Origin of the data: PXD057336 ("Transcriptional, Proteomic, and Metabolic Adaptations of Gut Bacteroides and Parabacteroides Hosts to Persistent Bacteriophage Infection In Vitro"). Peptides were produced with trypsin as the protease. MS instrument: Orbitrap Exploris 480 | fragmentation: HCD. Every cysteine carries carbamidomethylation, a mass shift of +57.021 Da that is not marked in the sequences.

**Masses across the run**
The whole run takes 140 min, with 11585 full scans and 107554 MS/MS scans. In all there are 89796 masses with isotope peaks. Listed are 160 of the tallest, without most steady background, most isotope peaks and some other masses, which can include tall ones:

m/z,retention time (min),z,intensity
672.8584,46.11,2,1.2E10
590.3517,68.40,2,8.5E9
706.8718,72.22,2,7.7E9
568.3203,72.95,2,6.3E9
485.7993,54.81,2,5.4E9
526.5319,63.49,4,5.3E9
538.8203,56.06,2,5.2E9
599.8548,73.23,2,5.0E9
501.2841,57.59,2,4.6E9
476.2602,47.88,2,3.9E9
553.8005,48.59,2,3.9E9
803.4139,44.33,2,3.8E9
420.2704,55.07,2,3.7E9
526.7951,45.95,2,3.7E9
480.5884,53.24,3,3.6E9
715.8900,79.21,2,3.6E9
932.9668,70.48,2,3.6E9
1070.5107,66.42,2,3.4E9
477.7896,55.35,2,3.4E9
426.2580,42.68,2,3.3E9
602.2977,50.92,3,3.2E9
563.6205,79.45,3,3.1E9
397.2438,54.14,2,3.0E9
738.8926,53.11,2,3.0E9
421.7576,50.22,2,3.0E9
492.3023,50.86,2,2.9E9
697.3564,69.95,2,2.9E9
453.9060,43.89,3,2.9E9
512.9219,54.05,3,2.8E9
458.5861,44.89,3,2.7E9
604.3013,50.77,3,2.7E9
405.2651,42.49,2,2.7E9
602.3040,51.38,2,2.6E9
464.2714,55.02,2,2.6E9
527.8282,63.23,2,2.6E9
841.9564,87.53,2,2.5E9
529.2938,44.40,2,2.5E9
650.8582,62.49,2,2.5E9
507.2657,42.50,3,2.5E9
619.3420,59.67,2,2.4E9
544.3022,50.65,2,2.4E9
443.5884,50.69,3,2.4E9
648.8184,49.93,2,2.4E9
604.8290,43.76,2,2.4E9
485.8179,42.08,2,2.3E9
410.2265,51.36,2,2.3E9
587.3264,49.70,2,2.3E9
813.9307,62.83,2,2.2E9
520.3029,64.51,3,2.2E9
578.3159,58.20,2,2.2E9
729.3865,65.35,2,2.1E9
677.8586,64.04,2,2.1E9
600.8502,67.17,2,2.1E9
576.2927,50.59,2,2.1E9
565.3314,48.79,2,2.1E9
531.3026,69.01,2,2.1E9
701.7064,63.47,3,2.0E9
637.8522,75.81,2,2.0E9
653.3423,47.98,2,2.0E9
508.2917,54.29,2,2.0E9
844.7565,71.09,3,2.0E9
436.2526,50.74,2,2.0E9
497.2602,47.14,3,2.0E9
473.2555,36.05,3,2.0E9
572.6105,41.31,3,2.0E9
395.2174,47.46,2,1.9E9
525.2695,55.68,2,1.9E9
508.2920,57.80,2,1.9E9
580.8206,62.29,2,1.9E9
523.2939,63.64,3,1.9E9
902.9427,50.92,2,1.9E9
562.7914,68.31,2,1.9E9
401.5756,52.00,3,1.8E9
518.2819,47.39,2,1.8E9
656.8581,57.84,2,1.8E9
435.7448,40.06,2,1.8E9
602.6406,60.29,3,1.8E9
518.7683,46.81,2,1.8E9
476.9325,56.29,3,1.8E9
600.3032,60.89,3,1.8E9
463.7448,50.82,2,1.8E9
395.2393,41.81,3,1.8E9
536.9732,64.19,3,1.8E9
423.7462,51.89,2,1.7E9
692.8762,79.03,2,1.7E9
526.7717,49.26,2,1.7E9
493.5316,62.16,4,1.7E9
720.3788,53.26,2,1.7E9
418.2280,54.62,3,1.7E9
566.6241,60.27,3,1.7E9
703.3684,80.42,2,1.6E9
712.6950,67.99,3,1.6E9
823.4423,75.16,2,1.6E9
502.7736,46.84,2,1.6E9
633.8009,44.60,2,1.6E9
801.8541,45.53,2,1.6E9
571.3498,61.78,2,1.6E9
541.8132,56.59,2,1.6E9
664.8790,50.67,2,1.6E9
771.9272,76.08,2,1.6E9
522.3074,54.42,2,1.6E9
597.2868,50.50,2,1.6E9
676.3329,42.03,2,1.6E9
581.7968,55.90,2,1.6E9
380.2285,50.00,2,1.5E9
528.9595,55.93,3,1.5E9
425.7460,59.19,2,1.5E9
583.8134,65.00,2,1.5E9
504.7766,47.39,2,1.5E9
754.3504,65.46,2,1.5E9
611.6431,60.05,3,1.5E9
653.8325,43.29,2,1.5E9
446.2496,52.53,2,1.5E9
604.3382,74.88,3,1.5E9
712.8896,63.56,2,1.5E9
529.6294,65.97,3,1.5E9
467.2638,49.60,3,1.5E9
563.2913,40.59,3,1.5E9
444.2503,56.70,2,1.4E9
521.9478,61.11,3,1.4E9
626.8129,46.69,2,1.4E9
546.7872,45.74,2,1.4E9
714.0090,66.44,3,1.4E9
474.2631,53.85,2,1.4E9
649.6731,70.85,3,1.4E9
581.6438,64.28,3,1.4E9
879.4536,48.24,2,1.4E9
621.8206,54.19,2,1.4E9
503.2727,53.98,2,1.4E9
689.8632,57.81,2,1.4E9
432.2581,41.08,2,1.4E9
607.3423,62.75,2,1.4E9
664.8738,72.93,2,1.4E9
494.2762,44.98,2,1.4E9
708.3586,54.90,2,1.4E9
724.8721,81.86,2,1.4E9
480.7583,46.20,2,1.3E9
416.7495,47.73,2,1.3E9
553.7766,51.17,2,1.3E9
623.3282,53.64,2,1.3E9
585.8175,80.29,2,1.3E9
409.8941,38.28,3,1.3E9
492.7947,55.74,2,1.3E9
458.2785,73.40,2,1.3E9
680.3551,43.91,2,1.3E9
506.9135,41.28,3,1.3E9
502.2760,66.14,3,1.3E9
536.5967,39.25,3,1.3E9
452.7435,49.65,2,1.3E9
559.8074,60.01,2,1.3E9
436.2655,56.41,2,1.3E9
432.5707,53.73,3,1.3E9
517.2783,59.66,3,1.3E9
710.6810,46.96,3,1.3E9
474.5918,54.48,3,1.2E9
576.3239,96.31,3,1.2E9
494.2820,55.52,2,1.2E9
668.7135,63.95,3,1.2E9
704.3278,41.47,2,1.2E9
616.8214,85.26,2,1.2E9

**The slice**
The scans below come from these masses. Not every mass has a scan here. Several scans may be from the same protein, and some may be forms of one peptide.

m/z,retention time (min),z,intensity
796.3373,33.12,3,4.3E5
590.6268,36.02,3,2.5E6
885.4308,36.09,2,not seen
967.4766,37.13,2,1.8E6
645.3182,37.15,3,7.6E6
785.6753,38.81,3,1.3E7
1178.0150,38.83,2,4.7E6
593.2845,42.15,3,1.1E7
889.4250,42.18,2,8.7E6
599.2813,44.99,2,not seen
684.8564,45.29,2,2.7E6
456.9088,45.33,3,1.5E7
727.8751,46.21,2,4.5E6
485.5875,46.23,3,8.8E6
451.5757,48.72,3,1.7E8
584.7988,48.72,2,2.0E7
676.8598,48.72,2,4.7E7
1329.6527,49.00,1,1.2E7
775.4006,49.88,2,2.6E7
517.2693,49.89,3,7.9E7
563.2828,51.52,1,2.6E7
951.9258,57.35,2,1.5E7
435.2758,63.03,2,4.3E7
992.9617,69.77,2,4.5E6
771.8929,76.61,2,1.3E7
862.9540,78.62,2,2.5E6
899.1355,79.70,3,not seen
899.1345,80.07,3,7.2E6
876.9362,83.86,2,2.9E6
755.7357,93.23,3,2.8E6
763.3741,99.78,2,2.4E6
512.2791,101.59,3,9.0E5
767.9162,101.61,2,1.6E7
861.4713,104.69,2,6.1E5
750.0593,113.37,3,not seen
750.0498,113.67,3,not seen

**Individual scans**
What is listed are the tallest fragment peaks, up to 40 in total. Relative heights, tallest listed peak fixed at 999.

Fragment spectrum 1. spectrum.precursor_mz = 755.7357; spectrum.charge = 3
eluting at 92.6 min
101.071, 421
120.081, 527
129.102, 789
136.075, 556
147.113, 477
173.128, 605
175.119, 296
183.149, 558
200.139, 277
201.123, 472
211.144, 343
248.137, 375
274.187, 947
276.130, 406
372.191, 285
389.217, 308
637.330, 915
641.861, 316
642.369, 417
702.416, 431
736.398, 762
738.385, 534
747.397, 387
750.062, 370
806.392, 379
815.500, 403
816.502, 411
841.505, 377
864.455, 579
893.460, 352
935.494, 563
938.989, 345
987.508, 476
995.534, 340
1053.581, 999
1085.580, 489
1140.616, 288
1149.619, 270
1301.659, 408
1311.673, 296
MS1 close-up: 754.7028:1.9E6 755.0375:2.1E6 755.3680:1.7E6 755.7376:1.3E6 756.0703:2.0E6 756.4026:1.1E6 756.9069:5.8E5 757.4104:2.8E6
Candidates:
1) QFILENNKETLAQVFTDVR - very strong, 99%
Annotation: {"101.071": "a1", "120.081": "immonium F", "175.119": "y1", "248.137": "a2", "274.187": "y2", "276.130": "b2", "372.191": "b3-17", "389.217": "b3", "637.330": "y5", "736.398": "y6", "750.062": "parent-17(3+)", "864.455": "y7", "935.494": "y8", "938.989": "b16(2+)", "995.534": "y17(2+)", "1149.619": "y10"}
Probable co-eluting peptide: SLGNSPDPLELIEK, 2+, precursor 756.40. Ions: y1 147.113, b2 201.123, y7 841.505, y9 1053.581, y10 1140.616, y12 1311.673

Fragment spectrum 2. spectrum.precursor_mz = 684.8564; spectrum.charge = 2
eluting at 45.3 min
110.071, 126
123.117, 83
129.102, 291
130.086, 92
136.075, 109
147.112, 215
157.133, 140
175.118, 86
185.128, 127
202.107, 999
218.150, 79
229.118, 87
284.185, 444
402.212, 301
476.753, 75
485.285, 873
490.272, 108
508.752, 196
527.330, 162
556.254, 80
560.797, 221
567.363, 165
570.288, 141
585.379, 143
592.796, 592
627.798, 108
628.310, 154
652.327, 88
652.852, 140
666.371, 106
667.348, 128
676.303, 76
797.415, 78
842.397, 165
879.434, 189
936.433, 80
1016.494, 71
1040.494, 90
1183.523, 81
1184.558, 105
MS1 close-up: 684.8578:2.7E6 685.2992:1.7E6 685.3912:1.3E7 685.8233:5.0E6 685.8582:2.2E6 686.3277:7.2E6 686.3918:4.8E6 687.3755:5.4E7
Candidates:
1) LAPAHFNQPM(ox)VK - very strong, 99%
Annotation: {"110.071": "immonium H", "129.102": "y1-18", "130.086": "y1-17", "147.112": "y1", "157.133": "a2", "185.128": "b2", "476.753": "y8-64(2+)", "490.272": "b5", "508.752": "y8(2+)", "560.797": "y10-64(2+)", "592.796": "y10(2+)", "628.310": "y11(2+)", "652.852": "parent-64(2+)", "879.434": "b8", "1016.494": "y8"}

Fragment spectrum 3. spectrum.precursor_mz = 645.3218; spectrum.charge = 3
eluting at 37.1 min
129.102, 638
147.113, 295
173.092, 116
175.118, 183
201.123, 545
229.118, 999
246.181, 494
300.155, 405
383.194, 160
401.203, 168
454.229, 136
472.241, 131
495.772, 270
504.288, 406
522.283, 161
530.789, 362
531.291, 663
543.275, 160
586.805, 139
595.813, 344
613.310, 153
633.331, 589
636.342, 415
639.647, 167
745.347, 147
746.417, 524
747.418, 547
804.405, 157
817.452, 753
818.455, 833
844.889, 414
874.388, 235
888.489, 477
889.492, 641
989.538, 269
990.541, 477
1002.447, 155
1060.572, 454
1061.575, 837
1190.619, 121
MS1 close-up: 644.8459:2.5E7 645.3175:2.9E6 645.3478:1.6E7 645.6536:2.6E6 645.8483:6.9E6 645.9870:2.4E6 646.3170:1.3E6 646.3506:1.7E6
Candidates:
1) RDDVTSAEQKENTVDVK - strong, 90%
Annotation: {"129.102": "y1-18", "147.113": "y1", "246.181": "y2", "530.789": "y9(2+)", "639.647": "parent-17(3+)", "745.347": "b7", "804.405": "y7", "844.889": "b15(2+)", "874.388": "b8", "1002.447": "b9"}
Probable co-eluting peptide: VEATAAIEGSGKR, 2+, precursor 644.84. Ions: y1 175.118, b2 229.118, b3 300.155, b4 401.203, b5 472.241, y5 504.288, b6 543.275, y6 633.331, y7 746.417, y8 817.452, y9 888.489, y10 989.538, y11 1060.572

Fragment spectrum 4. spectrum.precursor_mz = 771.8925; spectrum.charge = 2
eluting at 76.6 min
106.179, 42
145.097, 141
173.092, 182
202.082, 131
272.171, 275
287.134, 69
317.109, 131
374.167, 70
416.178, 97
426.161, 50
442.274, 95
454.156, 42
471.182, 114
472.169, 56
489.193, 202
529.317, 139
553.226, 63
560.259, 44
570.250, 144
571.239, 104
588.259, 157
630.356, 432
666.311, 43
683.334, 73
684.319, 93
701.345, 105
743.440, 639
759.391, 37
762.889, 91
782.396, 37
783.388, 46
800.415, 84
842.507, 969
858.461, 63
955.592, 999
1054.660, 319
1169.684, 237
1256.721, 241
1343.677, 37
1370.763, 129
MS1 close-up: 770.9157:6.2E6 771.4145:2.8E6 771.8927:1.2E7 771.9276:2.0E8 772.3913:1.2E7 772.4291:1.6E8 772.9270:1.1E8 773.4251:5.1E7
Candidates:
1) QAGADEIVNDIELR - weak, 45%
2) KEADEILDEDIPR - very weak, 15%
3) anything else - weak, 40%
The evidence is split between these peptides.
Annotation for the leading candidate: {"426.161": "b5-17", "759.391": "y6", "762.889": "parent-18(2+)", "858.461": "y7", "1343.677": "y12"}
Probable co-eluting peptide: TANSDVIVITSGIPR, 2+, precursor 771.93. Ions: b2 173.092, y2 272.171, b3 287.134, b4 374.167, y4 442.274, b5 489.193, b6 588.259, y6 630.356, b7 701.345, y7 743.440, b8 800.415, y8 842.507, y9 955.592, y10 1054.660, y11 1169.684, y12 1256.721, y13 1370.763

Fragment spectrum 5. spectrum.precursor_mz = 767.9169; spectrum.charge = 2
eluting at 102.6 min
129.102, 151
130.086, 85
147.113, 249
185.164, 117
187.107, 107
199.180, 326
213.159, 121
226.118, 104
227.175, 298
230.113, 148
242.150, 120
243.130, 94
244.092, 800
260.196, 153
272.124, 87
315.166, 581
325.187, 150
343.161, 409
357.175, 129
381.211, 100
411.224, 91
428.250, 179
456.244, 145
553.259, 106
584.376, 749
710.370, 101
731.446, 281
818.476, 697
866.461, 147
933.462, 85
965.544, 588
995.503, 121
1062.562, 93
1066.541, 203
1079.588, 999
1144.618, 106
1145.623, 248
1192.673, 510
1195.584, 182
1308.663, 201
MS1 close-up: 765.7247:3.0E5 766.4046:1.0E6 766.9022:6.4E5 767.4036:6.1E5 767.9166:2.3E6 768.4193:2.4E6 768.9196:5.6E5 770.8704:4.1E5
Candidates:
1) AGDVLNFSFPQVIK - very strong, 99%
Annotation: {"129.102": "y1-18", "130.086": "y1-17", "147.113": "y1", "185.164": "internal VL-28", "213.159": "internal VL", "226.118": "internal PQ", "244.092": "b3", "260.196": "y2", "272.124": "internal GDV", "315.166": "a4", "325.187": "internal PQV", "343.161": "b4", "428.250": "a5", "456.244": "b5", "553.259": "b6-17", "584.376": "y5", "731.446": "y6", "818.476": "y7", "965.544": "y8", "1062.562": "y9-17", "1079.588": "y9", "1192.673": "y10"}

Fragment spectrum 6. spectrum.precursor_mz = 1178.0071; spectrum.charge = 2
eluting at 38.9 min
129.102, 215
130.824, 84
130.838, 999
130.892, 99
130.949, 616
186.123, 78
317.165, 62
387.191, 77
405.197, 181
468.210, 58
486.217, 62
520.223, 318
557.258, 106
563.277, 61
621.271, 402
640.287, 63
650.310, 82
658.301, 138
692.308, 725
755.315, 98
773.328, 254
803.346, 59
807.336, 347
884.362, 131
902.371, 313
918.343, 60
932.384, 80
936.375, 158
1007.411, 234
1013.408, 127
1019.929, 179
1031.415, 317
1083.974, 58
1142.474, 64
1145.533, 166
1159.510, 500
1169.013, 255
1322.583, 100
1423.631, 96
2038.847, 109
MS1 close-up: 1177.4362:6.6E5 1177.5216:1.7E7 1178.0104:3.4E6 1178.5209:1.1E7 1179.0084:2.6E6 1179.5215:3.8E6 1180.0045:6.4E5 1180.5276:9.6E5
Candidates:
1) MGKPEEMETGTEENAASGSGNTK - strong, 90%
Annotation: {"129.102": "y1-18", "317.165": "b3", "563.277": "y6", "650.310": "y7", "803.346": "b7", "932.384": "b8", "1019.929": "y20(2+)", "1083.974": "y21(2+)", "1169.013": "parent-18(2+)", "1322.583": "y14", "1423.631": "y15", "2038.847": "y20"}

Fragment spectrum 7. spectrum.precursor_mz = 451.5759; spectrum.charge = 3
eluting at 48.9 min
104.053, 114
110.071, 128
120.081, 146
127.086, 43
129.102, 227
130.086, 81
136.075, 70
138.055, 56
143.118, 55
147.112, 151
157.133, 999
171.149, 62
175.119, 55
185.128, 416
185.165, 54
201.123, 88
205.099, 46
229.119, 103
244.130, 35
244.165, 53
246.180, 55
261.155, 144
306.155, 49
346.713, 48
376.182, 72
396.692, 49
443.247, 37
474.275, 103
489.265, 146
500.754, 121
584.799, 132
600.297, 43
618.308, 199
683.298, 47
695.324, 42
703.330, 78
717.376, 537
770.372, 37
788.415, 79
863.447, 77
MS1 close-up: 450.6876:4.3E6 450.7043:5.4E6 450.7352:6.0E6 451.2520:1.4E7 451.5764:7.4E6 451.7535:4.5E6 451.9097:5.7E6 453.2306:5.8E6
Relative to scan 2, the neutral mass is about 15.99 Da lighter. Recurring here: scan 2's b2 and y1. Moved by the same mass, divided by the ion's charge: scan 2's y8(2+) to 500.754, y10(2+) to 584.799.
Candidates:
1) LAPAHFNQPMVK - very strong, 99%
Annotation: {"104.053": "immonium M", "110.071": "immonium H", "120.081": "immonium F", "129.102": "y1-18", "130.086": "y1-17", "147.112": "y1", "157.133": "a2", "185.128": "b2", "246.180": "y2", "306.155": "internal PAH", "474.275": "y4", "500.754": "y8(2+)", "584.799": "y10(2+)", "695.324": "internal PAHFNQ", "863.447": "y7"}

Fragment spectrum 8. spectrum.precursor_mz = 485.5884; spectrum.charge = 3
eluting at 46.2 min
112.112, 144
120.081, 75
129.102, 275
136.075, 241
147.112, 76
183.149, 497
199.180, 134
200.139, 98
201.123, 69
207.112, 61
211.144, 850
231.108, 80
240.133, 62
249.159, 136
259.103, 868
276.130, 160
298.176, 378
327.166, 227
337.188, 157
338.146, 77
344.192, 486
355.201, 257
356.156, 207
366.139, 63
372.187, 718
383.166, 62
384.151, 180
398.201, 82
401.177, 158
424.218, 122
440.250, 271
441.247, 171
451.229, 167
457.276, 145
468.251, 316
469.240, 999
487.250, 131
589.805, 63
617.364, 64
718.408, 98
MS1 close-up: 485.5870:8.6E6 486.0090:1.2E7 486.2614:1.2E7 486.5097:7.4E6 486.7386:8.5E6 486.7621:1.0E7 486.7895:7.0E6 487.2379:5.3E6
Candidates:
1) LYAYKESLPENK - strong, 90%
Annotation: {"129.102": "y1-18", "136.075": "immonium Y", "147.112": "y1", "249.159": "a2", "298.176": "internal SLP", "344.192": "y6(2+)", "372.187": "y3-18", "469.240": "y4-18", "487.250": "y4", "589.805": "y10(2+)"}

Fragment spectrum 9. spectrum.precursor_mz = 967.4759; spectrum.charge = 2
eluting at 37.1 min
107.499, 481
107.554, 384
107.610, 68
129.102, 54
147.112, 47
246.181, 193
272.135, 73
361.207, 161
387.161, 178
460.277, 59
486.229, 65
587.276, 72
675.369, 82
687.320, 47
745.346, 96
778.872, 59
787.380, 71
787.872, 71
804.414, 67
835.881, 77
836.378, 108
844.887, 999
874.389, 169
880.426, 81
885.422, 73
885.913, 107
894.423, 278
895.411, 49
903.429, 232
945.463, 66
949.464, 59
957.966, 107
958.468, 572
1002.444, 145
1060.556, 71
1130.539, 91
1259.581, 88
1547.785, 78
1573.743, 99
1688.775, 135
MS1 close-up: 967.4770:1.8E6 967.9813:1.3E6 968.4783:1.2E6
The same neutral mass as scan 3, at another charge and at about the same time. The peaks in common include scan 3's b7, b8, b9, b15(2+), y1, y2 and y7.
Candidates:
1) RDDVTSAEQKENTVDVK - very strong, 99%
Annotation: {"129.102": "y1-18", "147.112": "y1", "246.181": "y2", "272.135": "b2", "361.207": "y3", "387.161": "b3", "460.277": "y4", "486.229": "b4", "587.276": "b5", "675.369": "y6", "687.320": "b12(2+)", "745.346": "b7", "787.380": "b14(2+)", "804.414": "y7", "835.881": "b15-18(2+)", "836.378": "b15-17(2+)", "844.887": "b15(2+)", "874.389": "b8", "880.426": "y16-18(2+)", "885.422": "b16-18(2+)", "885.913": "b16-17(2+)", "894.423": "b16(2+)", "958.468": "parent-18(2+)", "1002.444": "b9", "1060.556": "y9", "1130.539": "b10", "1259.581": "b11", "1547.785": "y14", "1573.743": "b14", "1688.775": "b15"}

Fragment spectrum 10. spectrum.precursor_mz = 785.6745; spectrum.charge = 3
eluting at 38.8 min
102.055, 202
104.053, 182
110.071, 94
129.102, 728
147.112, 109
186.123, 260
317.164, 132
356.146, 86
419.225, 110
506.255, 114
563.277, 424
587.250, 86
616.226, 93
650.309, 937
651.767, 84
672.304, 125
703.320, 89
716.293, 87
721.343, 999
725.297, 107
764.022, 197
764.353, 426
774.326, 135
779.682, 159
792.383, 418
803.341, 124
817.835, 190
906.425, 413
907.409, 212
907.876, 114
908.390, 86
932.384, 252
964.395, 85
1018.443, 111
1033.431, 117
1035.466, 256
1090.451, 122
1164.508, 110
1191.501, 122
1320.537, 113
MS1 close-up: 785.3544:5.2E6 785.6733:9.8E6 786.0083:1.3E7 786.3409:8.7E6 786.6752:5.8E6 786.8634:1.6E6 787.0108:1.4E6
The same neutral mass as scan 6, in a different charge state and at about the same time. Shared peaks include scan 6's b3, b7, b8, y6 and y7.
Candidates:
1) MGKPEEMETGTEENAASGSGNTK - very strong, 99%
Annotation: {"102.055": "immonium E", "104.053": "immonium M", "129.102": "y1-18", "147.112": "y1", "186.123": "internal GK", "317.164": "b3", "356.146": "internal PEE", "419.225": "y4", "506.255": "y5", "563.277": "y6", "587.250": "b11-18(2+)", "616.226": "internal PEEME", "650.309": "y7", "651.767": "b12-18(2+)", "672.304": "b6", "716.293": "b13-18(2+)", "721.343": "y8", "725.297": "b13(2+)", "792.383": "y9", "803.341": "b7", "817.835": "b15(2+)", "906.425": "y10", "932.384": "b8", "1018.443": "y11-17", "1033.431": "b9", "1035.466": "y11", "1090.451": "b10", "1164.508": "y12", "1191.501": "b11", "1320.537": "b12"}

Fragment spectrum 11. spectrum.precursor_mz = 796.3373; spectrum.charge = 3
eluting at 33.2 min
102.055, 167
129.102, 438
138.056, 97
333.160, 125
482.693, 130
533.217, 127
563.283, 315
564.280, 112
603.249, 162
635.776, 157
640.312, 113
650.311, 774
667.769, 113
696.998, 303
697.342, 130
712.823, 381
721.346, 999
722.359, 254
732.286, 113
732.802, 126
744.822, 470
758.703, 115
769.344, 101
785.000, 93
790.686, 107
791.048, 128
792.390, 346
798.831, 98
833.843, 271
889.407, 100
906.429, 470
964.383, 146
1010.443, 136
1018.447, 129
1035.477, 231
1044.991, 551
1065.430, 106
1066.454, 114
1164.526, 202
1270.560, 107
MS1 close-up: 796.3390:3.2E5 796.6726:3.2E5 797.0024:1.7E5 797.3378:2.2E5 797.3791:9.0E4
Compared with scan 10, this peptide measures about 31.99 Da heavier. The peaks in common include scan 10's y6, y7, y8, y9, y10, y11 and y12. Moved by the same mass, divided by the ion's charge: that scan's b8 to 964.383, b9 to 1065.430, b15(2+) to 833.843.
Candidates:
1) M(ox)GKPEEM(ox)ETGTEENAASGSGNTK - strong, 90%
Annotation: {"102.055": "immonium E", "129.102": "y1-18", "333.160": "b3", "482.693": "b8(2+)", "533.217": "b9(2+)", "563.283": "y6", "603.249": "b11-18(2+)", "650.311": "y7", "667.769": "b12-18(2+)", "721.346": "y8", "732.286": "b13-18(2+)", "792.390": "y9", "833.843": "b15(2+)", "889.407": "y10-17", "906.429": "y10", "964.383": "b8", "1018.447": "y11-17", "1035.477": "y11", "1065.430": "b9", "1164.526": "y12"}

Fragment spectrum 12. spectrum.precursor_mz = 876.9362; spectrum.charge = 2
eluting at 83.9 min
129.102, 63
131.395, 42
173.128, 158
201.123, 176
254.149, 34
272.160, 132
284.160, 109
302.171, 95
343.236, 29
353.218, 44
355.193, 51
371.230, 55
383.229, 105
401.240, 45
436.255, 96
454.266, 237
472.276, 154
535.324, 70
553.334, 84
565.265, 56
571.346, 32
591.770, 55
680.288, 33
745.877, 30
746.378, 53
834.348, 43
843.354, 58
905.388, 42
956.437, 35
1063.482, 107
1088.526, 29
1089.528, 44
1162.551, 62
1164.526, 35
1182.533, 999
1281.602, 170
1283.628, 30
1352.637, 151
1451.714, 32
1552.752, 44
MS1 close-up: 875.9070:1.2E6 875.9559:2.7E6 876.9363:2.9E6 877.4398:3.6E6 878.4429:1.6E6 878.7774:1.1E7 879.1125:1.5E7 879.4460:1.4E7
Candidates:
1) TVTVAVPEIYDTDAMK - very strong, 99%
Annotation: {"129.102": "y1-18", "173.128": "a2", "201.123": "b2", "254.149": "internal TVA-18", "272.160": "internal TVA", "284.160": "b3-18", "302.171": "b3", "371.230": "internal VTVA", "383.229": "b4-18", "401.240": "b4", "454.266": "b5-18", "472.276": "b5", "553.334": "b6-18", "565.265": "y5", "571.346": "b6", "591.770": "y10(2+)", "680.288": "y6", "843.354": "y7", "956.437": "y8", "1164.526": "y10-18", "1182.533": "y10", "1281.602": "y11", "1352.637": "y12", "1451.714": "y13", "1552.752": "y14"}

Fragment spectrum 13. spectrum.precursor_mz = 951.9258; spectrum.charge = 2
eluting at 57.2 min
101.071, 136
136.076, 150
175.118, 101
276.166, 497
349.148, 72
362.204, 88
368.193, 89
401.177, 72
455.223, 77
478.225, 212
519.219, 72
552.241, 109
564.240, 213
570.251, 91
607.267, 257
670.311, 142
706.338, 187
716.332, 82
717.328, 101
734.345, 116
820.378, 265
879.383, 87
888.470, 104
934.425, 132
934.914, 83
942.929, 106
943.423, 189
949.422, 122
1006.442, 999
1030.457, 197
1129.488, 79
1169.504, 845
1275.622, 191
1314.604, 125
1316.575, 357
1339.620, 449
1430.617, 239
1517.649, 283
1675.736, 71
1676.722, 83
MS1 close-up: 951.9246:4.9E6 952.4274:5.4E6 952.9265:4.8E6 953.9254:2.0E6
Candidates:
1) AGVGTSNFYGENVESDTR - very strong, 99%
Annotation: {"101.071": "a2", "136.076": "immonium Y", "175.118": "y1", "276.166": "y2", "349.148": "internal SNF", "368.193": "b5-18", "455.223": "b6-18", "478.225": "y4", "570.251": "b7-17", "607.267": "y5", "706.338": "y6", "716.332": "b8-18", "734.345": "b8", "820.378": "y7", "942.929": "parent-18(2+)", "943.423": "parent-18(2+) M+1", "949.422": "y8", "1006.442": "y9", "1169.504": "y10", "1316.575": "y11", "1430.617": "y12", "1517.649": "y13"}
Probable co-eluting peptide: YSQNAPLNM(ox)YDEVNTK, 2+, precursor 951.93. Ions: y3 362.204, b5 564.240, y9 1129.488, y11 1339.620

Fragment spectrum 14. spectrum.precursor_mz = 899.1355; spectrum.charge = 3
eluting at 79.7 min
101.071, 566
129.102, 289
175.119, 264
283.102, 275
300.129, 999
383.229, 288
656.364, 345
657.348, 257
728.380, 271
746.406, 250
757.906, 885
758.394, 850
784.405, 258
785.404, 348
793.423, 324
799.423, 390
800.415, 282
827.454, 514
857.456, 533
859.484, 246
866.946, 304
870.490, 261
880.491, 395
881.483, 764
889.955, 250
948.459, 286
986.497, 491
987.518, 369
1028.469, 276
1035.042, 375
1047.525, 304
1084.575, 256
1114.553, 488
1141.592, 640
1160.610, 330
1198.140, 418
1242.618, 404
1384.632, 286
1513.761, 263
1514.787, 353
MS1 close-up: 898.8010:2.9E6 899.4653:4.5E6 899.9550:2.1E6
Candidates:
1) NGQINVDAQKISALQQEVNNLQNR via the M+1 peak - strong, 90%
Annotation: {"101.071": "immonium Q", "175.119": "y1", "283.102": "b3-17", "300.129": "b3", "758.394": "y6", "857.456": "y7", "986.497": "y8", "1035.042": "y18(2+)", "1084.575": "y19(2+)", "1114.553": "y9", "1141.592": "y20(2+)", "1198.140": "y21(2+)", "1242.618": "y10", "1513.761": "y13"}
Probable co-eluting peptide: NREVVADEDLENPNLQIALSEAQK, 3+, precursor 899.12. Ions: y7 746.406, y8 859.484, b9 1028.469, b12 1384.632

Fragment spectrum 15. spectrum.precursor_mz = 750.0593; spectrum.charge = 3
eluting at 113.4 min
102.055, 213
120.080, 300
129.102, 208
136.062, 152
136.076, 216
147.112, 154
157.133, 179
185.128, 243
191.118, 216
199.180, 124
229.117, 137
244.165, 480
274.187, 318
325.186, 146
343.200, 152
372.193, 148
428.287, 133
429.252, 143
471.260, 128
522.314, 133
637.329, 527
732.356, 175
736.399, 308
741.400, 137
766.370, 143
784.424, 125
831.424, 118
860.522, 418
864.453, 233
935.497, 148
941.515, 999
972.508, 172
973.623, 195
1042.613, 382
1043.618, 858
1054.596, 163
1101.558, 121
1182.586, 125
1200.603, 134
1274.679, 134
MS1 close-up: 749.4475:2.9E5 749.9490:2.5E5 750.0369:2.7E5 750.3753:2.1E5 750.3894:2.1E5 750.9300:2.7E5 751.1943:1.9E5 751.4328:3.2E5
Against scan 1, this peptide measures about 17.03 Da lighter. Recurring here: scan 1's y2, y5, y6, y7 and y8. Shifted by that mass: that scan's b3 to 372.193.
Candidates:
1) (pyro)-QFILENNKETLAQVFTDVR - strong, 90%
Annotation: {"102.055": "immonium E", "120.080": "immonium F", "274.187": "y2", "372.193": "b3", "637.329": "y5", "736.399": "y6", "864.453": "y7", "935.497": "y8", "1182.586": "b10-18", "1200.603": "b10"}
Probable co-eluting peptide: AFGEVVEVASSAESTYTYIPK, 3+, precursor 750.04. Ions: y1 147.112, y2 244.165, b7 732.356, y6 784.424, b8 831.424, y8 972.508

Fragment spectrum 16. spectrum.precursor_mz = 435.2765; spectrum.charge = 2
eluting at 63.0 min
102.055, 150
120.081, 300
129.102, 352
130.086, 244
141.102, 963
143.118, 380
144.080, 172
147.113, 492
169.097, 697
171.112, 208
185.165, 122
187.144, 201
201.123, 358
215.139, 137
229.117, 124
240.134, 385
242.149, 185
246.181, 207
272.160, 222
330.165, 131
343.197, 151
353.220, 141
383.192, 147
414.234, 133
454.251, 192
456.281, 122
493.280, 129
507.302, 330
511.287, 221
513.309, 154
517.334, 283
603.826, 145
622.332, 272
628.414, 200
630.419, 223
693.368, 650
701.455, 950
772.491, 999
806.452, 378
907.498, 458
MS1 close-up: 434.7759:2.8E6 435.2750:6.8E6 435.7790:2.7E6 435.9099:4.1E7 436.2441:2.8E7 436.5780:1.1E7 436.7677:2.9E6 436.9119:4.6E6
Candidates:
1) PAAISALVK - very strong, 99%
Annotation: {"129.102": "y1-18", "130.086": "y1-17", "141.102": "a2", "147.113": "y1", "169.097": "b2", "201.123": "internal IS", "240.134": "b3", "246.181": "y2", "272.160": "internal AIS", "343.197": "internal AAIS", "353.220": "b4", "493.280": "b6-18", "511.287": "b6", "517.334": "y5", "630.419": "y6", "701.455": "y7", "772.491": "y8"}

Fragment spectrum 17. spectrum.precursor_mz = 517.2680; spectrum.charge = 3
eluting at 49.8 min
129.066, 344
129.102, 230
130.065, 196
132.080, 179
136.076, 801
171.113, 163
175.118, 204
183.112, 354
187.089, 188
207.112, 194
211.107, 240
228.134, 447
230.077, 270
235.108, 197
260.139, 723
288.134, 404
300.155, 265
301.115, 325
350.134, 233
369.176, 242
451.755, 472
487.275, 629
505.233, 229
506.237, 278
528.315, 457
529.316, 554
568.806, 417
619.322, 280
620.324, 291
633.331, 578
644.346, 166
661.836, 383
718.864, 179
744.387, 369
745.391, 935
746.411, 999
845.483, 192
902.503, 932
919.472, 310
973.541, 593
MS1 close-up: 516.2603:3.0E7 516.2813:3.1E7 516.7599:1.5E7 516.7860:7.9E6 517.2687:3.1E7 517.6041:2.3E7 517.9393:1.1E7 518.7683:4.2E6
Candidates:
1) LNDAYAGVIDQSKR - very strong, 99%
Annotation: {"129.066": "internal AG", "136.076": "immonium Y", "175.118": "y1", "207.112": "internal AY-28", "211.107": "b2-17", "228.134": "b2", "230.077": "internal ND", "235.108": "internal AY", "301.115": "internal NDA", "350.134": "internal DAY", "451.755": "y8(2+)", "487.275": "y9(2+)", "568.806": "y10(2+)", "633.331": "y5", "661.836": "y12(2+)", "718.864": "y13(2+)", "746.411": "y6", "845.483": "y7", "902.503": "y8", "973.541": "y9"}

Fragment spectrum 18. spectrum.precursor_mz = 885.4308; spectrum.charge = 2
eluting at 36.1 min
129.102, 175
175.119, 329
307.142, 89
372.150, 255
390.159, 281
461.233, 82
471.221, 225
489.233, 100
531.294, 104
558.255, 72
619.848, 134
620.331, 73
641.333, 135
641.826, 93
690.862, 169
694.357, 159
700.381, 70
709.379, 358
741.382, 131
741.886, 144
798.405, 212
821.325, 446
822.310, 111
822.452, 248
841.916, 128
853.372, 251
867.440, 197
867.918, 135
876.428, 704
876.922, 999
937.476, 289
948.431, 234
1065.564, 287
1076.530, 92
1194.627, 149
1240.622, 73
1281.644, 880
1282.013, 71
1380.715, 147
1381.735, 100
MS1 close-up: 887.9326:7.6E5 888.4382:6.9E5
Candidates:
1) SSNTVSEKDKYNLER - strong, 90%
Annotation: {"175.119": "y1", "372.150": "b4-18", "390.159": "b4", "461.233": "a5", "471.221": "b5-18", "489.233": "b5", "531.294": "y4", "558.255": "b6-18", "641.333": "y10(2+)", "690.862": "y11(2+)", "694.357": "y5", "741.382": "y12(2+)", "741.886": "y12(2+) M+1", "798.405": "y13(2+)", "822.452": "y6", "841.916": "y14(2+)", "876.428": "parent-18(2+)", "876.922": "parent-17(2+)", "937.476": "y7", "948.431": "b9", "1065.564": "y8", "1076.530": "b10", "1194.627": "y9", "1281.644": "y10", "1380.715": "y11"}

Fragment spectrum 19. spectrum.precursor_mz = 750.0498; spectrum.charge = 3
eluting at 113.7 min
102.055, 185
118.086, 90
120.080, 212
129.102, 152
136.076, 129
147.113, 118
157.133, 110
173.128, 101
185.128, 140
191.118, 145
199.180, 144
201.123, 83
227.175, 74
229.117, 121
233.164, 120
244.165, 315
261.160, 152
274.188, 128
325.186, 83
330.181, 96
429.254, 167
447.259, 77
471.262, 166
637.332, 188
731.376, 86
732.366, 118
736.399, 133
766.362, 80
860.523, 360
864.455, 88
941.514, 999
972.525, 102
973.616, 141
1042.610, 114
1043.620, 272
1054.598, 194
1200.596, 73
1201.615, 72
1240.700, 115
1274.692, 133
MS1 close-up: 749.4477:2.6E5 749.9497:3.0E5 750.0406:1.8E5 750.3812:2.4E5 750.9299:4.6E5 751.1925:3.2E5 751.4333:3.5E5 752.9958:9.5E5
Same precursor as scan 15 and at about the same time. Shared peaks include that scan's b10, y2, y5, y6 and y7.
Candidates:
1) (pyro)-QFILENNKETLAQVFTDVR - strong, 90%
Annotation: {"102.055": "immonium E", "120.080": "immonium F", "274.188": "y2", "637.332": "y5", "736.399": "y6", "864.455": "y7", "1200.596": "b10"}

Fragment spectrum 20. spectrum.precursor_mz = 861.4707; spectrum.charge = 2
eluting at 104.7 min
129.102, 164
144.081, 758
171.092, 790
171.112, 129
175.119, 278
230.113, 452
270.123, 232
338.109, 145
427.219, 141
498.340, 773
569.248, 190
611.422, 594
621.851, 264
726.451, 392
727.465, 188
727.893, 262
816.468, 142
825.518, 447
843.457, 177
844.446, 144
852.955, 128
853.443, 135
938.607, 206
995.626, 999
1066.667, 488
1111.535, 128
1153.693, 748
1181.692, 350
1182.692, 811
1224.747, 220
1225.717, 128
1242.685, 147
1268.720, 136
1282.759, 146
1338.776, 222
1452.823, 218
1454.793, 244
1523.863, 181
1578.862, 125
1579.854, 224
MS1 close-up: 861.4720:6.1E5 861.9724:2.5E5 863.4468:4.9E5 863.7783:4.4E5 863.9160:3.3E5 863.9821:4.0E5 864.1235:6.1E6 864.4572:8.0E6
Candidates: not identified

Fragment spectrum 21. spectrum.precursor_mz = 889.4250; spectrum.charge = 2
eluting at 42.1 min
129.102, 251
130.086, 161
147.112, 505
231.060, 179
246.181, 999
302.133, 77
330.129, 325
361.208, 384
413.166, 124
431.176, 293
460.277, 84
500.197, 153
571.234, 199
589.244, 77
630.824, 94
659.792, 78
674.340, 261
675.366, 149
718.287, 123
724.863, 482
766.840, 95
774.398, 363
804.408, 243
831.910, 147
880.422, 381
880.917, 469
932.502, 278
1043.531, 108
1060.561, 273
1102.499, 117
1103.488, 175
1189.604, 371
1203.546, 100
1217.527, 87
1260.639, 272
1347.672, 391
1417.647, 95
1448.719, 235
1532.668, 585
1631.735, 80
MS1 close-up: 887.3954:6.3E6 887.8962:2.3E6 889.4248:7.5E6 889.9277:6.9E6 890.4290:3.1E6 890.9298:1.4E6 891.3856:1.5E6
Compared with scan 9, the neutral mass is about 156.10 Da lighter. Shared peaks include scan 9's y1, y2, y3, y4, y6, y7 and y9. Shifted by that mass: that scan's b3 to 231.060 (b2 here), b4 to 330.129 (b3 here), b5 to 431.176 (b4 here), b7 to 589.244 (b6 here), b8 to 718.287 (b7 here).
Candidates:
1) DDVTSAEQKENTVDVK - very strong, 99%
Annotation: {"129.102": "y1-18", "130.086": "y1-17", "147.112": "y1", "231.060": "b2", "246.181": "y2", "302.133": "a3", "330.129": "b3", "361.208": "y3", "413.166": "b4-18", "431.176": "b4", "460.277": "y4", "500.197": "b5-18", "571.234": "b6-18", "589.244": "b6", "630.824": "y11(2+)", "659.792": "b12(2+)", "674.340": "y12(2+)", "675.366": "y6", "718.287": "b7", "724.863": "y13(2+)", "766.840": "b14(2+)", "774.398": "y14(2+)", "804.408": "y7", "831.910": "y15(2+)", "880.422": "parent-18(2+)", "880.917": "parent-17(2+)", "932.502": "y8", "1043.531": "y9-17", "1060.561": "y9", "1103.488": "b10", "1189.604": "y10", "1217.527": "b11", "1260.639": "y11", "1347.672": "y12", "1417.647": "b13", "1448.719": "y13", "1532.668": "b14", "1631.735": "b15"}

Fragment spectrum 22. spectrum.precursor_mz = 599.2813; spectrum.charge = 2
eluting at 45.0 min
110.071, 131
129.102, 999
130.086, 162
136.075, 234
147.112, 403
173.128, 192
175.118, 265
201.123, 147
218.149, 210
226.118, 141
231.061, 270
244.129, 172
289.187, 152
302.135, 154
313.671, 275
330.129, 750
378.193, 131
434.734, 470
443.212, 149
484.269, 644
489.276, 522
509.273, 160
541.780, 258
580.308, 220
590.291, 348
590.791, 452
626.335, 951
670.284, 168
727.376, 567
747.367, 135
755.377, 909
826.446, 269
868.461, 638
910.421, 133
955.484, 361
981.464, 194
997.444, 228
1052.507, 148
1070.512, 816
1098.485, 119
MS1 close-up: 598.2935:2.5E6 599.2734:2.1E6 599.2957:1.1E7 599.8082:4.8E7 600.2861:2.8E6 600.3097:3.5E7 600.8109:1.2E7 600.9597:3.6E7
Candidates:
1) VTNNVNDYMK - strong, 90%
Annotation: {"129.102": "y1-18", "130.086": "y1-17", "136.075": "immonium Y", "147.112": "y1", "173.128": "a2", "201.123": "b2", "670.284": "y5", "997.444": "y8", "1098.485": "y9"}
Probable co-eluting peptide: KDEVFAGYAAK, 2+, precursor 599.81. Ions: y2 218.149, b2 244.129, y3 289.187, y5 509.273, y6 580.308, y7 727.376, b7 747.367, y8 826.446, y9 955.484, b9 981.464, b10 1052.507, y10 1070.512

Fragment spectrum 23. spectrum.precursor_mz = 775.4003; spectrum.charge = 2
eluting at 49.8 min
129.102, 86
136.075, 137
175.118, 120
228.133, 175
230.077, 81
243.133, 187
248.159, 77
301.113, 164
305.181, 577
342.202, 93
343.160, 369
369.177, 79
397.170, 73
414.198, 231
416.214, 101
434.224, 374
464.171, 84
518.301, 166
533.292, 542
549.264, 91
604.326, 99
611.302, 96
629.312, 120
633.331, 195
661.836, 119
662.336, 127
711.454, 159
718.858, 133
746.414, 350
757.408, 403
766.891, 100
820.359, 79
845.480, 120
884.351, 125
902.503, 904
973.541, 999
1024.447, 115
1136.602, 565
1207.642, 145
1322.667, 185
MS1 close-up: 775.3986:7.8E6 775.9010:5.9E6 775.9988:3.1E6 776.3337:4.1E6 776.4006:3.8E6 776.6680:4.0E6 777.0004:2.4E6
The same neutral mass as scan 17, in a different charge state and at about the same time. Recurring here: that scan's y1, y5, y6, y7, y8, y9, y12(2+) and y13(2+).
Candidates:
1) LNDAYAGVIDQSKR - very strong, 99%
Annotation: {"136.075": "immonium Y", "175.118": "y1", "228.133": "b2", "230.077": "internal ND", "301.113": "internal NDA", "343.160": "b3", "397.170": "b4-17", "414.198": "b4", "518.301": "y4", "604.326": "y11(2+)", "633.331": "y5", "661.836": "y12(2+)", "662.336": "y12(2+) M+1", "718.858": "y13(2+)", "746.414": "y6", "766.891": "parent-17(2+)", "845.480": "y7", "902.503": "y8", "973.541": "y9", "1136.602": "y10", "1207.642": "y11", "1322.667": "y12"}

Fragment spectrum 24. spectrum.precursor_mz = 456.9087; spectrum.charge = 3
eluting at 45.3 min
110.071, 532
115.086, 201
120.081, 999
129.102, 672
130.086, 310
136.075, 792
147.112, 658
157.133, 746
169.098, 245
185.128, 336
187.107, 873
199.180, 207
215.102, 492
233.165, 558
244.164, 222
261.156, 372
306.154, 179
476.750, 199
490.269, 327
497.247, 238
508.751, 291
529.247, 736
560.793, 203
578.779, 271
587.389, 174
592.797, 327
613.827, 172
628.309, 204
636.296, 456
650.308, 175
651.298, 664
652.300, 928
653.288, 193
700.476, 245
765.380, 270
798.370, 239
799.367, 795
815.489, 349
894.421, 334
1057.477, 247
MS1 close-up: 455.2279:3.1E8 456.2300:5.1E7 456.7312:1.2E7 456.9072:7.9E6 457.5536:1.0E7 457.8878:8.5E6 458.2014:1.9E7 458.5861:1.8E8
The same neutral mass as scan 2, in a different charge state and at about the same time. Recurring here: that scan's b2, y1, y8(2+), y10(2+) and y11(2+).
Candidates:
1) LAPAHFNQPM(ox)VK - strong, 90%
Annotation: {"110.071": "immonium H", "120.081": "immonium F", "129.102": "y1-18", "130.086": "y1-17", "147.112": "y1", "157.133": "a2", "185.128": "b2", "306.154": "internal PAH", "476.750": "y8-64(2+)", "508.751": "y8(2+)", "560.793": "y10-64(2+)", "592.797": "y10(2+)", "628.309": "y11(2+)"}

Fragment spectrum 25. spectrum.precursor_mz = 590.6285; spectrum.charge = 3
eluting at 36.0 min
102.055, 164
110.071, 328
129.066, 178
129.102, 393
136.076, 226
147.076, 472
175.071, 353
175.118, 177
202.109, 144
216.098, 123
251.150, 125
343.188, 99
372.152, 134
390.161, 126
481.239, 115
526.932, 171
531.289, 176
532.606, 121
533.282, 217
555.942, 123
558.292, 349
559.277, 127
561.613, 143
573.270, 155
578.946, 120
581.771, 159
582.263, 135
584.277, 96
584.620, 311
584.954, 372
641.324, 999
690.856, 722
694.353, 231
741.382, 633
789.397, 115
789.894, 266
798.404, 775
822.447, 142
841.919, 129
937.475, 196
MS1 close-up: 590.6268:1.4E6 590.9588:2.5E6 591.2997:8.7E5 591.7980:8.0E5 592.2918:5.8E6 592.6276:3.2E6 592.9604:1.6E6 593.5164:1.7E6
The same neutral mass as scan 18, at another charge and at about the same time. The peaks in common include scan 18's y5, y6, y7, y10(2+), y11(2+), y12(2+), y13(2+) and y14(2+).
Candidates:
1) SSNTVSEKDKYNLER - very strong, 99%
Annotation: {"102.055": "immonium E", "136.076": "immonium Y", "147.076": "a2", "175.071": "b2", "175.118": "y1", "216.098": "internal NT", "372.152": "b4-18", "390.161": "b4", "531.289": "y4", "532.606": "y13(3+)", "533.282": "y8(2+)", "561.613": "y14(3+)", "584.620": "parent-18(3+)", "584.954": "parent-17(3+)", "641.324": "y10(2+)", "690.856": "y11(2+)", "694.353": "y5", "741.382": "y12(2+)", "789.397": "y13-18(2+)", "789.894": "y13-17(2+)", "798.404": "y13(2+)", "822.447": "y6", "841.919": "y14(2+)", "937.475": "y7"}

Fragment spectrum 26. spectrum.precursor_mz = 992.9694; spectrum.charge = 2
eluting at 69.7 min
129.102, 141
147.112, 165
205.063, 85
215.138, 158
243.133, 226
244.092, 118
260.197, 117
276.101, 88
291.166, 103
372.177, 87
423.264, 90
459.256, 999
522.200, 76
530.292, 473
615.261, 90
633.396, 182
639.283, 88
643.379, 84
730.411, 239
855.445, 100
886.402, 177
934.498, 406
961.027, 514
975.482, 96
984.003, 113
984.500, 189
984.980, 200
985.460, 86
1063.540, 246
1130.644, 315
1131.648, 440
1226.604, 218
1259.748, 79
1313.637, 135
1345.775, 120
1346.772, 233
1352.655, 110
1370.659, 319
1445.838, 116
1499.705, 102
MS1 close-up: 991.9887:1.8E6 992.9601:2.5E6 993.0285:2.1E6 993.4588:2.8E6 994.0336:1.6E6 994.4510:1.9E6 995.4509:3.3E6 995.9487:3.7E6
Candidates:
1) LEENEGSYEGFSIAPAGSK - strong, 90%
Annotation: {"129.102": "y1-18", "147.112": "y1", "215.138": "a2", "243.133": "b2", "244.092": "internal EN", "291.166": "y3", "372.177": "b3", "459.256": "y5", "530.292": "y6", "615.261": "b5", "643.379": "y7", "730.411": "y8", "934.498": "y10", "1063.540": "y11", "1226.604": "y12", "1313.637": "y13", "1352.655": "y14-18", "1370.659": "y14", "1499.705": "y15"}
Probable co-eluting peptide: M(ox)GATYVSKPGETLPIYLK, 2+, precursor 992.53. Ions: b2 205.063, y2 260.197, b3 276.101, y5 633.396, b6 639.283, y10 1130.644, y12 1345.775

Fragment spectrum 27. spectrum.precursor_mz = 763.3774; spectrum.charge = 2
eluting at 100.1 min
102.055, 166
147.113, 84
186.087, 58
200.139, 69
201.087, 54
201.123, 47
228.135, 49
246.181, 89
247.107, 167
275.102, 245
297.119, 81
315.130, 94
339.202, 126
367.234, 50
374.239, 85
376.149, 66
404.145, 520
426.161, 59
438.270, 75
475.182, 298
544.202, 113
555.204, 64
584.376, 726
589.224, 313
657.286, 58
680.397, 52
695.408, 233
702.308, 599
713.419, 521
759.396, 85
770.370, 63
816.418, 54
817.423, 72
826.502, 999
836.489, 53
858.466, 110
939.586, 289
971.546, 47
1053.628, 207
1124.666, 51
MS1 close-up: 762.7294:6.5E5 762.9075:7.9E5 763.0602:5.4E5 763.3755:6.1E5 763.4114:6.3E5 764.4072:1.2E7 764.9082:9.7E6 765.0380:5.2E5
Candidates:
1) (pyro)-QAGADEIVNDIELR - strong, 90%
Annotation: {"102.055": "immonium E", "426.161": "b5", "555.204": "b6", "759.396": "y6", "858.466": "y7", "971.546": "y8"}

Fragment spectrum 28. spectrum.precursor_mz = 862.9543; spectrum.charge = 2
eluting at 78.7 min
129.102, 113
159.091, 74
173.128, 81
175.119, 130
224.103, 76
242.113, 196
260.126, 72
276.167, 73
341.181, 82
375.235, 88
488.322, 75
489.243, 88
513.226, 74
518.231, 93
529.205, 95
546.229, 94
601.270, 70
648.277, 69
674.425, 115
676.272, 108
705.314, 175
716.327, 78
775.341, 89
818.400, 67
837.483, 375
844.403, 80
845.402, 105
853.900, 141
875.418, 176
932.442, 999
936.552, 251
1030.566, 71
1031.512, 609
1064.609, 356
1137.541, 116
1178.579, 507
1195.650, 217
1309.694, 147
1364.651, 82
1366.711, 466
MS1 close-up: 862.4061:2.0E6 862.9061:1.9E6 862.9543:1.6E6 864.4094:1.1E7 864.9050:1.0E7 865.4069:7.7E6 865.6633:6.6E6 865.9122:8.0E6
Candidates:
1) ASTVGNMQVYSVIVTR - very strong, 99%
Annotation: {"175.119": "y1", "242.113": "b3-18", "260.126": "b3", "276.167": "y2", "341.181": "b4-18", "375.235": "y3", "488.322": "y4", "513.226": "b6-17", "674.425": "y6", "837.483": "y7", "936.552": "y8", "1064.609": "y9", "1195.650": "y10", "1309.694": "y11", "1366.711": "y12"}
Probable co-eluting peptide: GTSNWFVGGITDENAR, 2+, precursor 862.40. Ions: y4 489.243, b5 546.229, y6 705.314, y7 818.400, y8 875.418, y9 932.442, y10 1031.512, y11 1178.579, y12 1364.651

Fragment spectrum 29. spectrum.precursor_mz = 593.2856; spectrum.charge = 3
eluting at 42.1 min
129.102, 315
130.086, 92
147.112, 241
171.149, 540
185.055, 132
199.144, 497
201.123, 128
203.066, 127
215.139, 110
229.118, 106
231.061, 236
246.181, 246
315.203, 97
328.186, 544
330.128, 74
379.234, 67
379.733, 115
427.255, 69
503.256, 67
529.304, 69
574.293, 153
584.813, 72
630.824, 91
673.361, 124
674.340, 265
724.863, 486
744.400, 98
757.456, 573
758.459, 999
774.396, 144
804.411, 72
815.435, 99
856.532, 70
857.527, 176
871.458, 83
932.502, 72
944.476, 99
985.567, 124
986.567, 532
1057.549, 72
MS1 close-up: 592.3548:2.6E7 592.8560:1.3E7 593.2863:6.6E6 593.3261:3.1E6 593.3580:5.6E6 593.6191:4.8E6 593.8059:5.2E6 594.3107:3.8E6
Same neutral mass as scan 21, at another charge and at about the same time. The peaks in common include scan 21's y1, y2, y7, y8, y11(2+), y12(2+), y13(2+) and y14(2+).
Candidates:
1) DDVTSAEQKENTVDVK - very strong, 99%
Annotation: {"129.102": "y1-18", "130.086": "y1-17", "147.112": "y1", "203.066": "a2", "231.061": "b2", "246.181": "y2", "330.128": "b3", "630.824": "y11(2+)", "674.340": "y12(2+)", "724.863": "y13(2+)", "774.396": "y14(2+)", "804.411": "y7", "932.502": "y8"}
Probable co-eluting peptide: VVEVPASNLKK, 2+, precursor 592.36. Ions: b2 199.144, b3 328.186, b4 427.255, y7 757.456, y9 985.567

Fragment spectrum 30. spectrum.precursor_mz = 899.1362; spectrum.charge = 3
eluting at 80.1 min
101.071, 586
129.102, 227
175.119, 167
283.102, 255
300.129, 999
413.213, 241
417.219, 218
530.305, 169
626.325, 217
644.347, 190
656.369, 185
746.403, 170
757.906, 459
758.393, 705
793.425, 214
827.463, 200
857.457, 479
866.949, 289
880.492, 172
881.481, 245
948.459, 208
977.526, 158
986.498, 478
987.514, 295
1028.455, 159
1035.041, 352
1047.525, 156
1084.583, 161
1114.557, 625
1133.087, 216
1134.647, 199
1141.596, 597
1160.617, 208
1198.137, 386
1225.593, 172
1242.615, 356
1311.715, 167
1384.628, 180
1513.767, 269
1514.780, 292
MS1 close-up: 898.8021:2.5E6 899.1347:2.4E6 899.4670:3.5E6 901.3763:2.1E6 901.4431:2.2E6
Candidates:
1) NGQINVDAQKISALQQEVNNLQNR via the M+1 peak - strong, 90%
Annotation: {"101.071": "immonium Q", "175.119": "y1", "283.102": "b3-17", "300.129": "b3", "413.213": "b4", "417.219": "y3", "530.305": "y4", "626.325": "b6", "644.347": "y5", "758.393": "y6", "857.457": "y7", "977.526": "y17(2+)", "986.498": "y8", "1035.041": "y18(2+)", "1084.583": "y19(2+)", "1114.557": "y9", "1133.087": "y20-17(2+)", "1141.596": "y20(2+)", "1198.137": "y21(2+)", "1225.593": "y10-17", "1242.615": "y10", "1513.767": "y13", "1514.780": "y13 M+1"}

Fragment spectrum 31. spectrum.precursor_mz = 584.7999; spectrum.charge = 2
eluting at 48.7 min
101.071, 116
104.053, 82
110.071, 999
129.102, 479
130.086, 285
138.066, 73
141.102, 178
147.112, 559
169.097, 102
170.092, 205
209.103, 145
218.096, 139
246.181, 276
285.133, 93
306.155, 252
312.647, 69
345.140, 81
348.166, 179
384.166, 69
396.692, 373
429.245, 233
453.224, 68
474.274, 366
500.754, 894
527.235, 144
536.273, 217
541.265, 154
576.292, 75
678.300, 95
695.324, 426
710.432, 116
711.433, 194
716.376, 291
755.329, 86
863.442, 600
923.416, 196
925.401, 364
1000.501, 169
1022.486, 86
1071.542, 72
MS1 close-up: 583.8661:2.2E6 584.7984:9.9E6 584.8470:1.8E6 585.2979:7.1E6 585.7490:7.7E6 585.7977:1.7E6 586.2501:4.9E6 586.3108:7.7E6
Against scan 7, the neutral mass is about 184.12 Da lighter. The two peak together, so the shorter may have broken off the longer in the ion source. Recurring here: that scan's y1, y2, y4, y7 and y8(2+).
Candidates:
1) PAHFNQPMVK - very strong, 99%
Annotation: {"101.071": "immonium Q", "104.053": "immonium M", "110.071": "immonium H", "129.102": "y1-18", "130.086": "y1-17", "141.102": "a2", "147.112": "y1", "169.097": "b2", "209.103": "internal AH", "246.181": "y2", "285.133": "internal HF", "306.155": "b3", "348.166": "b6(2+)", "396.692": "b7(2+)", "453.224": "b4", "474.274": "y4", "500.754": "y8(2+)", "527.235": "internal HFNQ", "536.273": "y9(2+)", "678.300": "b6-17", "695.324": "b6", "716.376": "y6", "863.442": "y7", "923.416": "b8", "1000.501": "y8", "1022.486": "b9", "1071.542": "y9"}

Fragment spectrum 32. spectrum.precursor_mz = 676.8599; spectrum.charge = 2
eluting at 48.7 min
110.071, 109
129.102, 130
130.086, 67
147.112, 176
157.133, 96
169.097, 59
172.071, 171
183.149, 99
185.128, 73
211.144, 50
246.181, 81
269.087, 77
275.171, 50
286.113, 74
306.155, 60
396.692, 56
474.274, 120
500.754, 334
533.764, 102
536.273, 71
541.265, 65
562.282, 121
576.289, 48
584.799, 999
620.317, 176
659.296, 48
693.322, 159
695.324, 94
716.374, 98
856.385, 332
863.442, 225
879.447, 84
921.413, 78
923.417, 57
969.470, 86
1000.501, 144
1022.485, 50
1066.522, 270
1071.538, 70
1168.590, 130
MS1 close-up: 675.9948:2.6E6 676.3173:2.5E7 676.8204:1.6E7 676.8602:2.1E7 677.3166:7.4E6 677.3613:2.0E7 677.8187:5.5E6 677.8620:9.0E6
Same neutral mass as scan 7, at another charge and at about the same time. Recurring here: that scan's b2, y1, y2, y4, y7, y8(2+) and y10(2+).
Candidates:
1) LAPAHFNQPMVK - very strong, 99%
Annotation: {"110.071": "immonium H", "129.102": "y1-18", "130.086": "y1-17", "147.112": "y1", "157.133": "a2", "169.097": "internal AP", "185.128": "b2", "246.181": "y2", "306.155": "internal PAH", "474.274": "y4", "500.754": "y8(2+)", "536.273": "y9(2+)", "576.289": "y10-17(2+)", "584.799": "y10(2+)", "620.317": "y11(2+)", "695.324": "internal PAHFNQ", "716.374": "y6", "863.442": "y7", "879.447": "b8", "1000.501": "y8", "1071.538": "y9", "1168.590": "y10"}
Probable co-eluting peptide: GNNPIYMSAEQK, 2+, precursor 676.32. Ions: b2 172.071, y2 275.171, b3 286.113, y5 562.282, y6 693.322, y7 856.385, y8 969.470, y9 1066.522

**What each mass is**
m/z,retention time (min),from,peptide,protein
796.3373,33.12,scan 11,M(ox)GKPEEM(ox)ETGTEENAASGSGNTK,PspC domain-containing protein (A0A3E4KTH1)
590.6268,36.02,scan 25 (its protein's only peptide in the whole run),SSNTVSEKDKYNLER,Sigma-54-dependent Fis family transcriptional regulator (A0A412XX23) (rests on one peptide)
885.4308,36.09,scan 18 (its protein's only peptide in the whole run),SSNTVSEKDKYNLER,Sigma-54-dependent Fis family transcriptional regulator (A0A412XX23) (rests on one peptide)
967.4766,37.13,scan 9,RDDVTSAEQKENTVDVK,atpB
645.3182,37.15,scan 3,RDDVTSAEQKENTVDVK,atpB
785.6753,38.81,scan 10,MGKPEEMETGTEENAASGSGNTK,PspC domain-containing protein (A0A3E4KTH1)
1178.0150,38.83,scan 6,MGKPEEMETGTEENAASGSGNTK,PspC domain-containing protein (A0A3E4KTH1)
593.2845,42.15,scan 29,DDVTSAEQKENTVDVK,atpB
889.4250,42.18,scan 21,DDVTSAEQKENTVDVK,atpB
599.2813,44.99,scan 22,VTNNVNDYMK,PspC domain-containing protein (A0A3E4KTH1)
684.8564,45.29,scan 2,LAPAHFNQPM(ox)VK,NADPH-dependent oxidoreductase (A0A414LG65)
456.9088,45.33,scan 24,LAPAHFNQPM(ox)VK,NADPH-dependent oxidoreductase (A0A414LG65)
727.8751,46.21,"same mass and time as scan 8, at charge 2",LYAYKESLPENK,NADPH-dependent oxidoreductase (A0A414LG65)
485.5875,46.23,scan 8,LYAYKESLPENK,NADPH-dependent oxidoreductase (A0A414LG65)
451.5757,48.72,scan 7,LAPAHFNQPMVK,NADPH-dependent oxidoreductase (A0A414LG65)
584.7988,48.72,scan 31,PAHFNQPMVK,NADPH-dependent oxidoreductase (A0A414LG65)
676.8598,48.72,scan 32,LAPAHFNQPMVK,NADPH-dependent oxidoreductase (A0A414LG65)
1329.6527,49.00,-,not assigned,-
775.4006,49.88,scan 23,LNDAYAGVIDQSKR,DUF4960 domain-containing protein (A0A412P7B2)
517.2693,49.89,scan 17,LNDAYAGVIDQSKR,DUF4960 domain-containing protein (A0A412P7B2)
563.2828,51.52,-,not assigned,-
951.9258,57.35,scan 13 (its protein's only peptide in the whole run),AGVGTSNFYGENVESDTR,Outer membrane protein beta-barrel domain-containing protein (A0A6N2U7P1) (rests on one peptide)
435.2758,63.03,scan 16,PAAISALVK,DUF4960 domain-containing protein (A0A412P7B2)
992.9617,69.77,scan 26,LEENEGSYEGFSIAPAGSK,atpB
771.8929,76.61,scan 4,QAGADEIVNDIELR (only a guess),"PspC domain-containing protein (A0A3E4KTH1), if the peptide is right"
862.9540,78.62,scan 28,ASTVGNMQVYSVIVTR,NADPH-dependent oxidoreductase (A0A414LG65)
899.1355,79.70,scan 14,NGQINVDAQKISALQQEVNNLQNR via the M+1 peak,OmpA family protein (A0A3E4KW00)
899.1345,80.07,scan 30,NGQINVDAQKISALQQEVNNLQNR via the M+1 peak,OmpA family protein (A0A3E4KW00)
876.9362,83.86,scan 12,TVTVAVPEIYDTDAMK,DUF4960 domain-containing protein (A0A412P7B2)
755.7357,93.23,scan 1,QFILENNKETLAQVFTDVR,NADPH-dependent oxidoreductase (A0A414LG65)
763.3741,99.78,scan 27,(pyro)-QAGADEIVNDIELR,PspC domain-containing protein (A0A3E4KTH1)
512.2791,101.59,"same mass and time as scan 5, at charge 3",AGDVLNFSFPQVIK,DUF4960 domain-containing protein (A0A412P7B2)
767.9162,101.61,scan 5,AGDVLNFSFPQVIK,DUF4960 domain-containing protein (A0A412P7B2)
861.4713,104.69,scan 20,not assigned,-
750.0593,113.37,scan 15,(pyro)-QFILENNKETLAQVFTDVR,NADPH-dependent oxidoreductase (A0A414LG65)
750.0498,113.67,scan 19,(pyro)-QFILENNKETLAQVFTDVR,NADPH-dependent oxidoreductase (A0A414LG65)

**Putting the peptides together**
- Scans 1, 2, 7, 8, 15, 19, 24, 28, 31 and 32: 5 peptides of NADPH-dependent oxidoreductase (DW712_06025, A0A414LG65, Bacteroides intestinalis). These scans cover residues 33-48, 56-67 and 192-222 of its 244 residues.
- Scans 3, 9, 21, 26 and 29: 3 peptides of ATP synthase subunit a (atpB, A0AAQ0LNV8, Bacteroides intestinalis). These scans cover residues 39-55 and 101-119 of its 383 residues.
- Scans 5, 12, 16, 17 and 23: 4 peptides of DUF4960 domain-containing protein (DWX27_14150, A0A412P7B2, Bacteroides intestinalis). These scans cover residues 59-74, 90-103, 129-142 and 280-288 of its 467 residues.
- Scans 6, 10, 11, 22 and 27: 3 peptides of PspC domain-containing protein (DWX27_09600, A0A3E4KTH1, Bacteroides intestinalis). These scans cover residues 38-51, 79-101 and 214-223 of its 373 residues. Scan 4 may belong here too.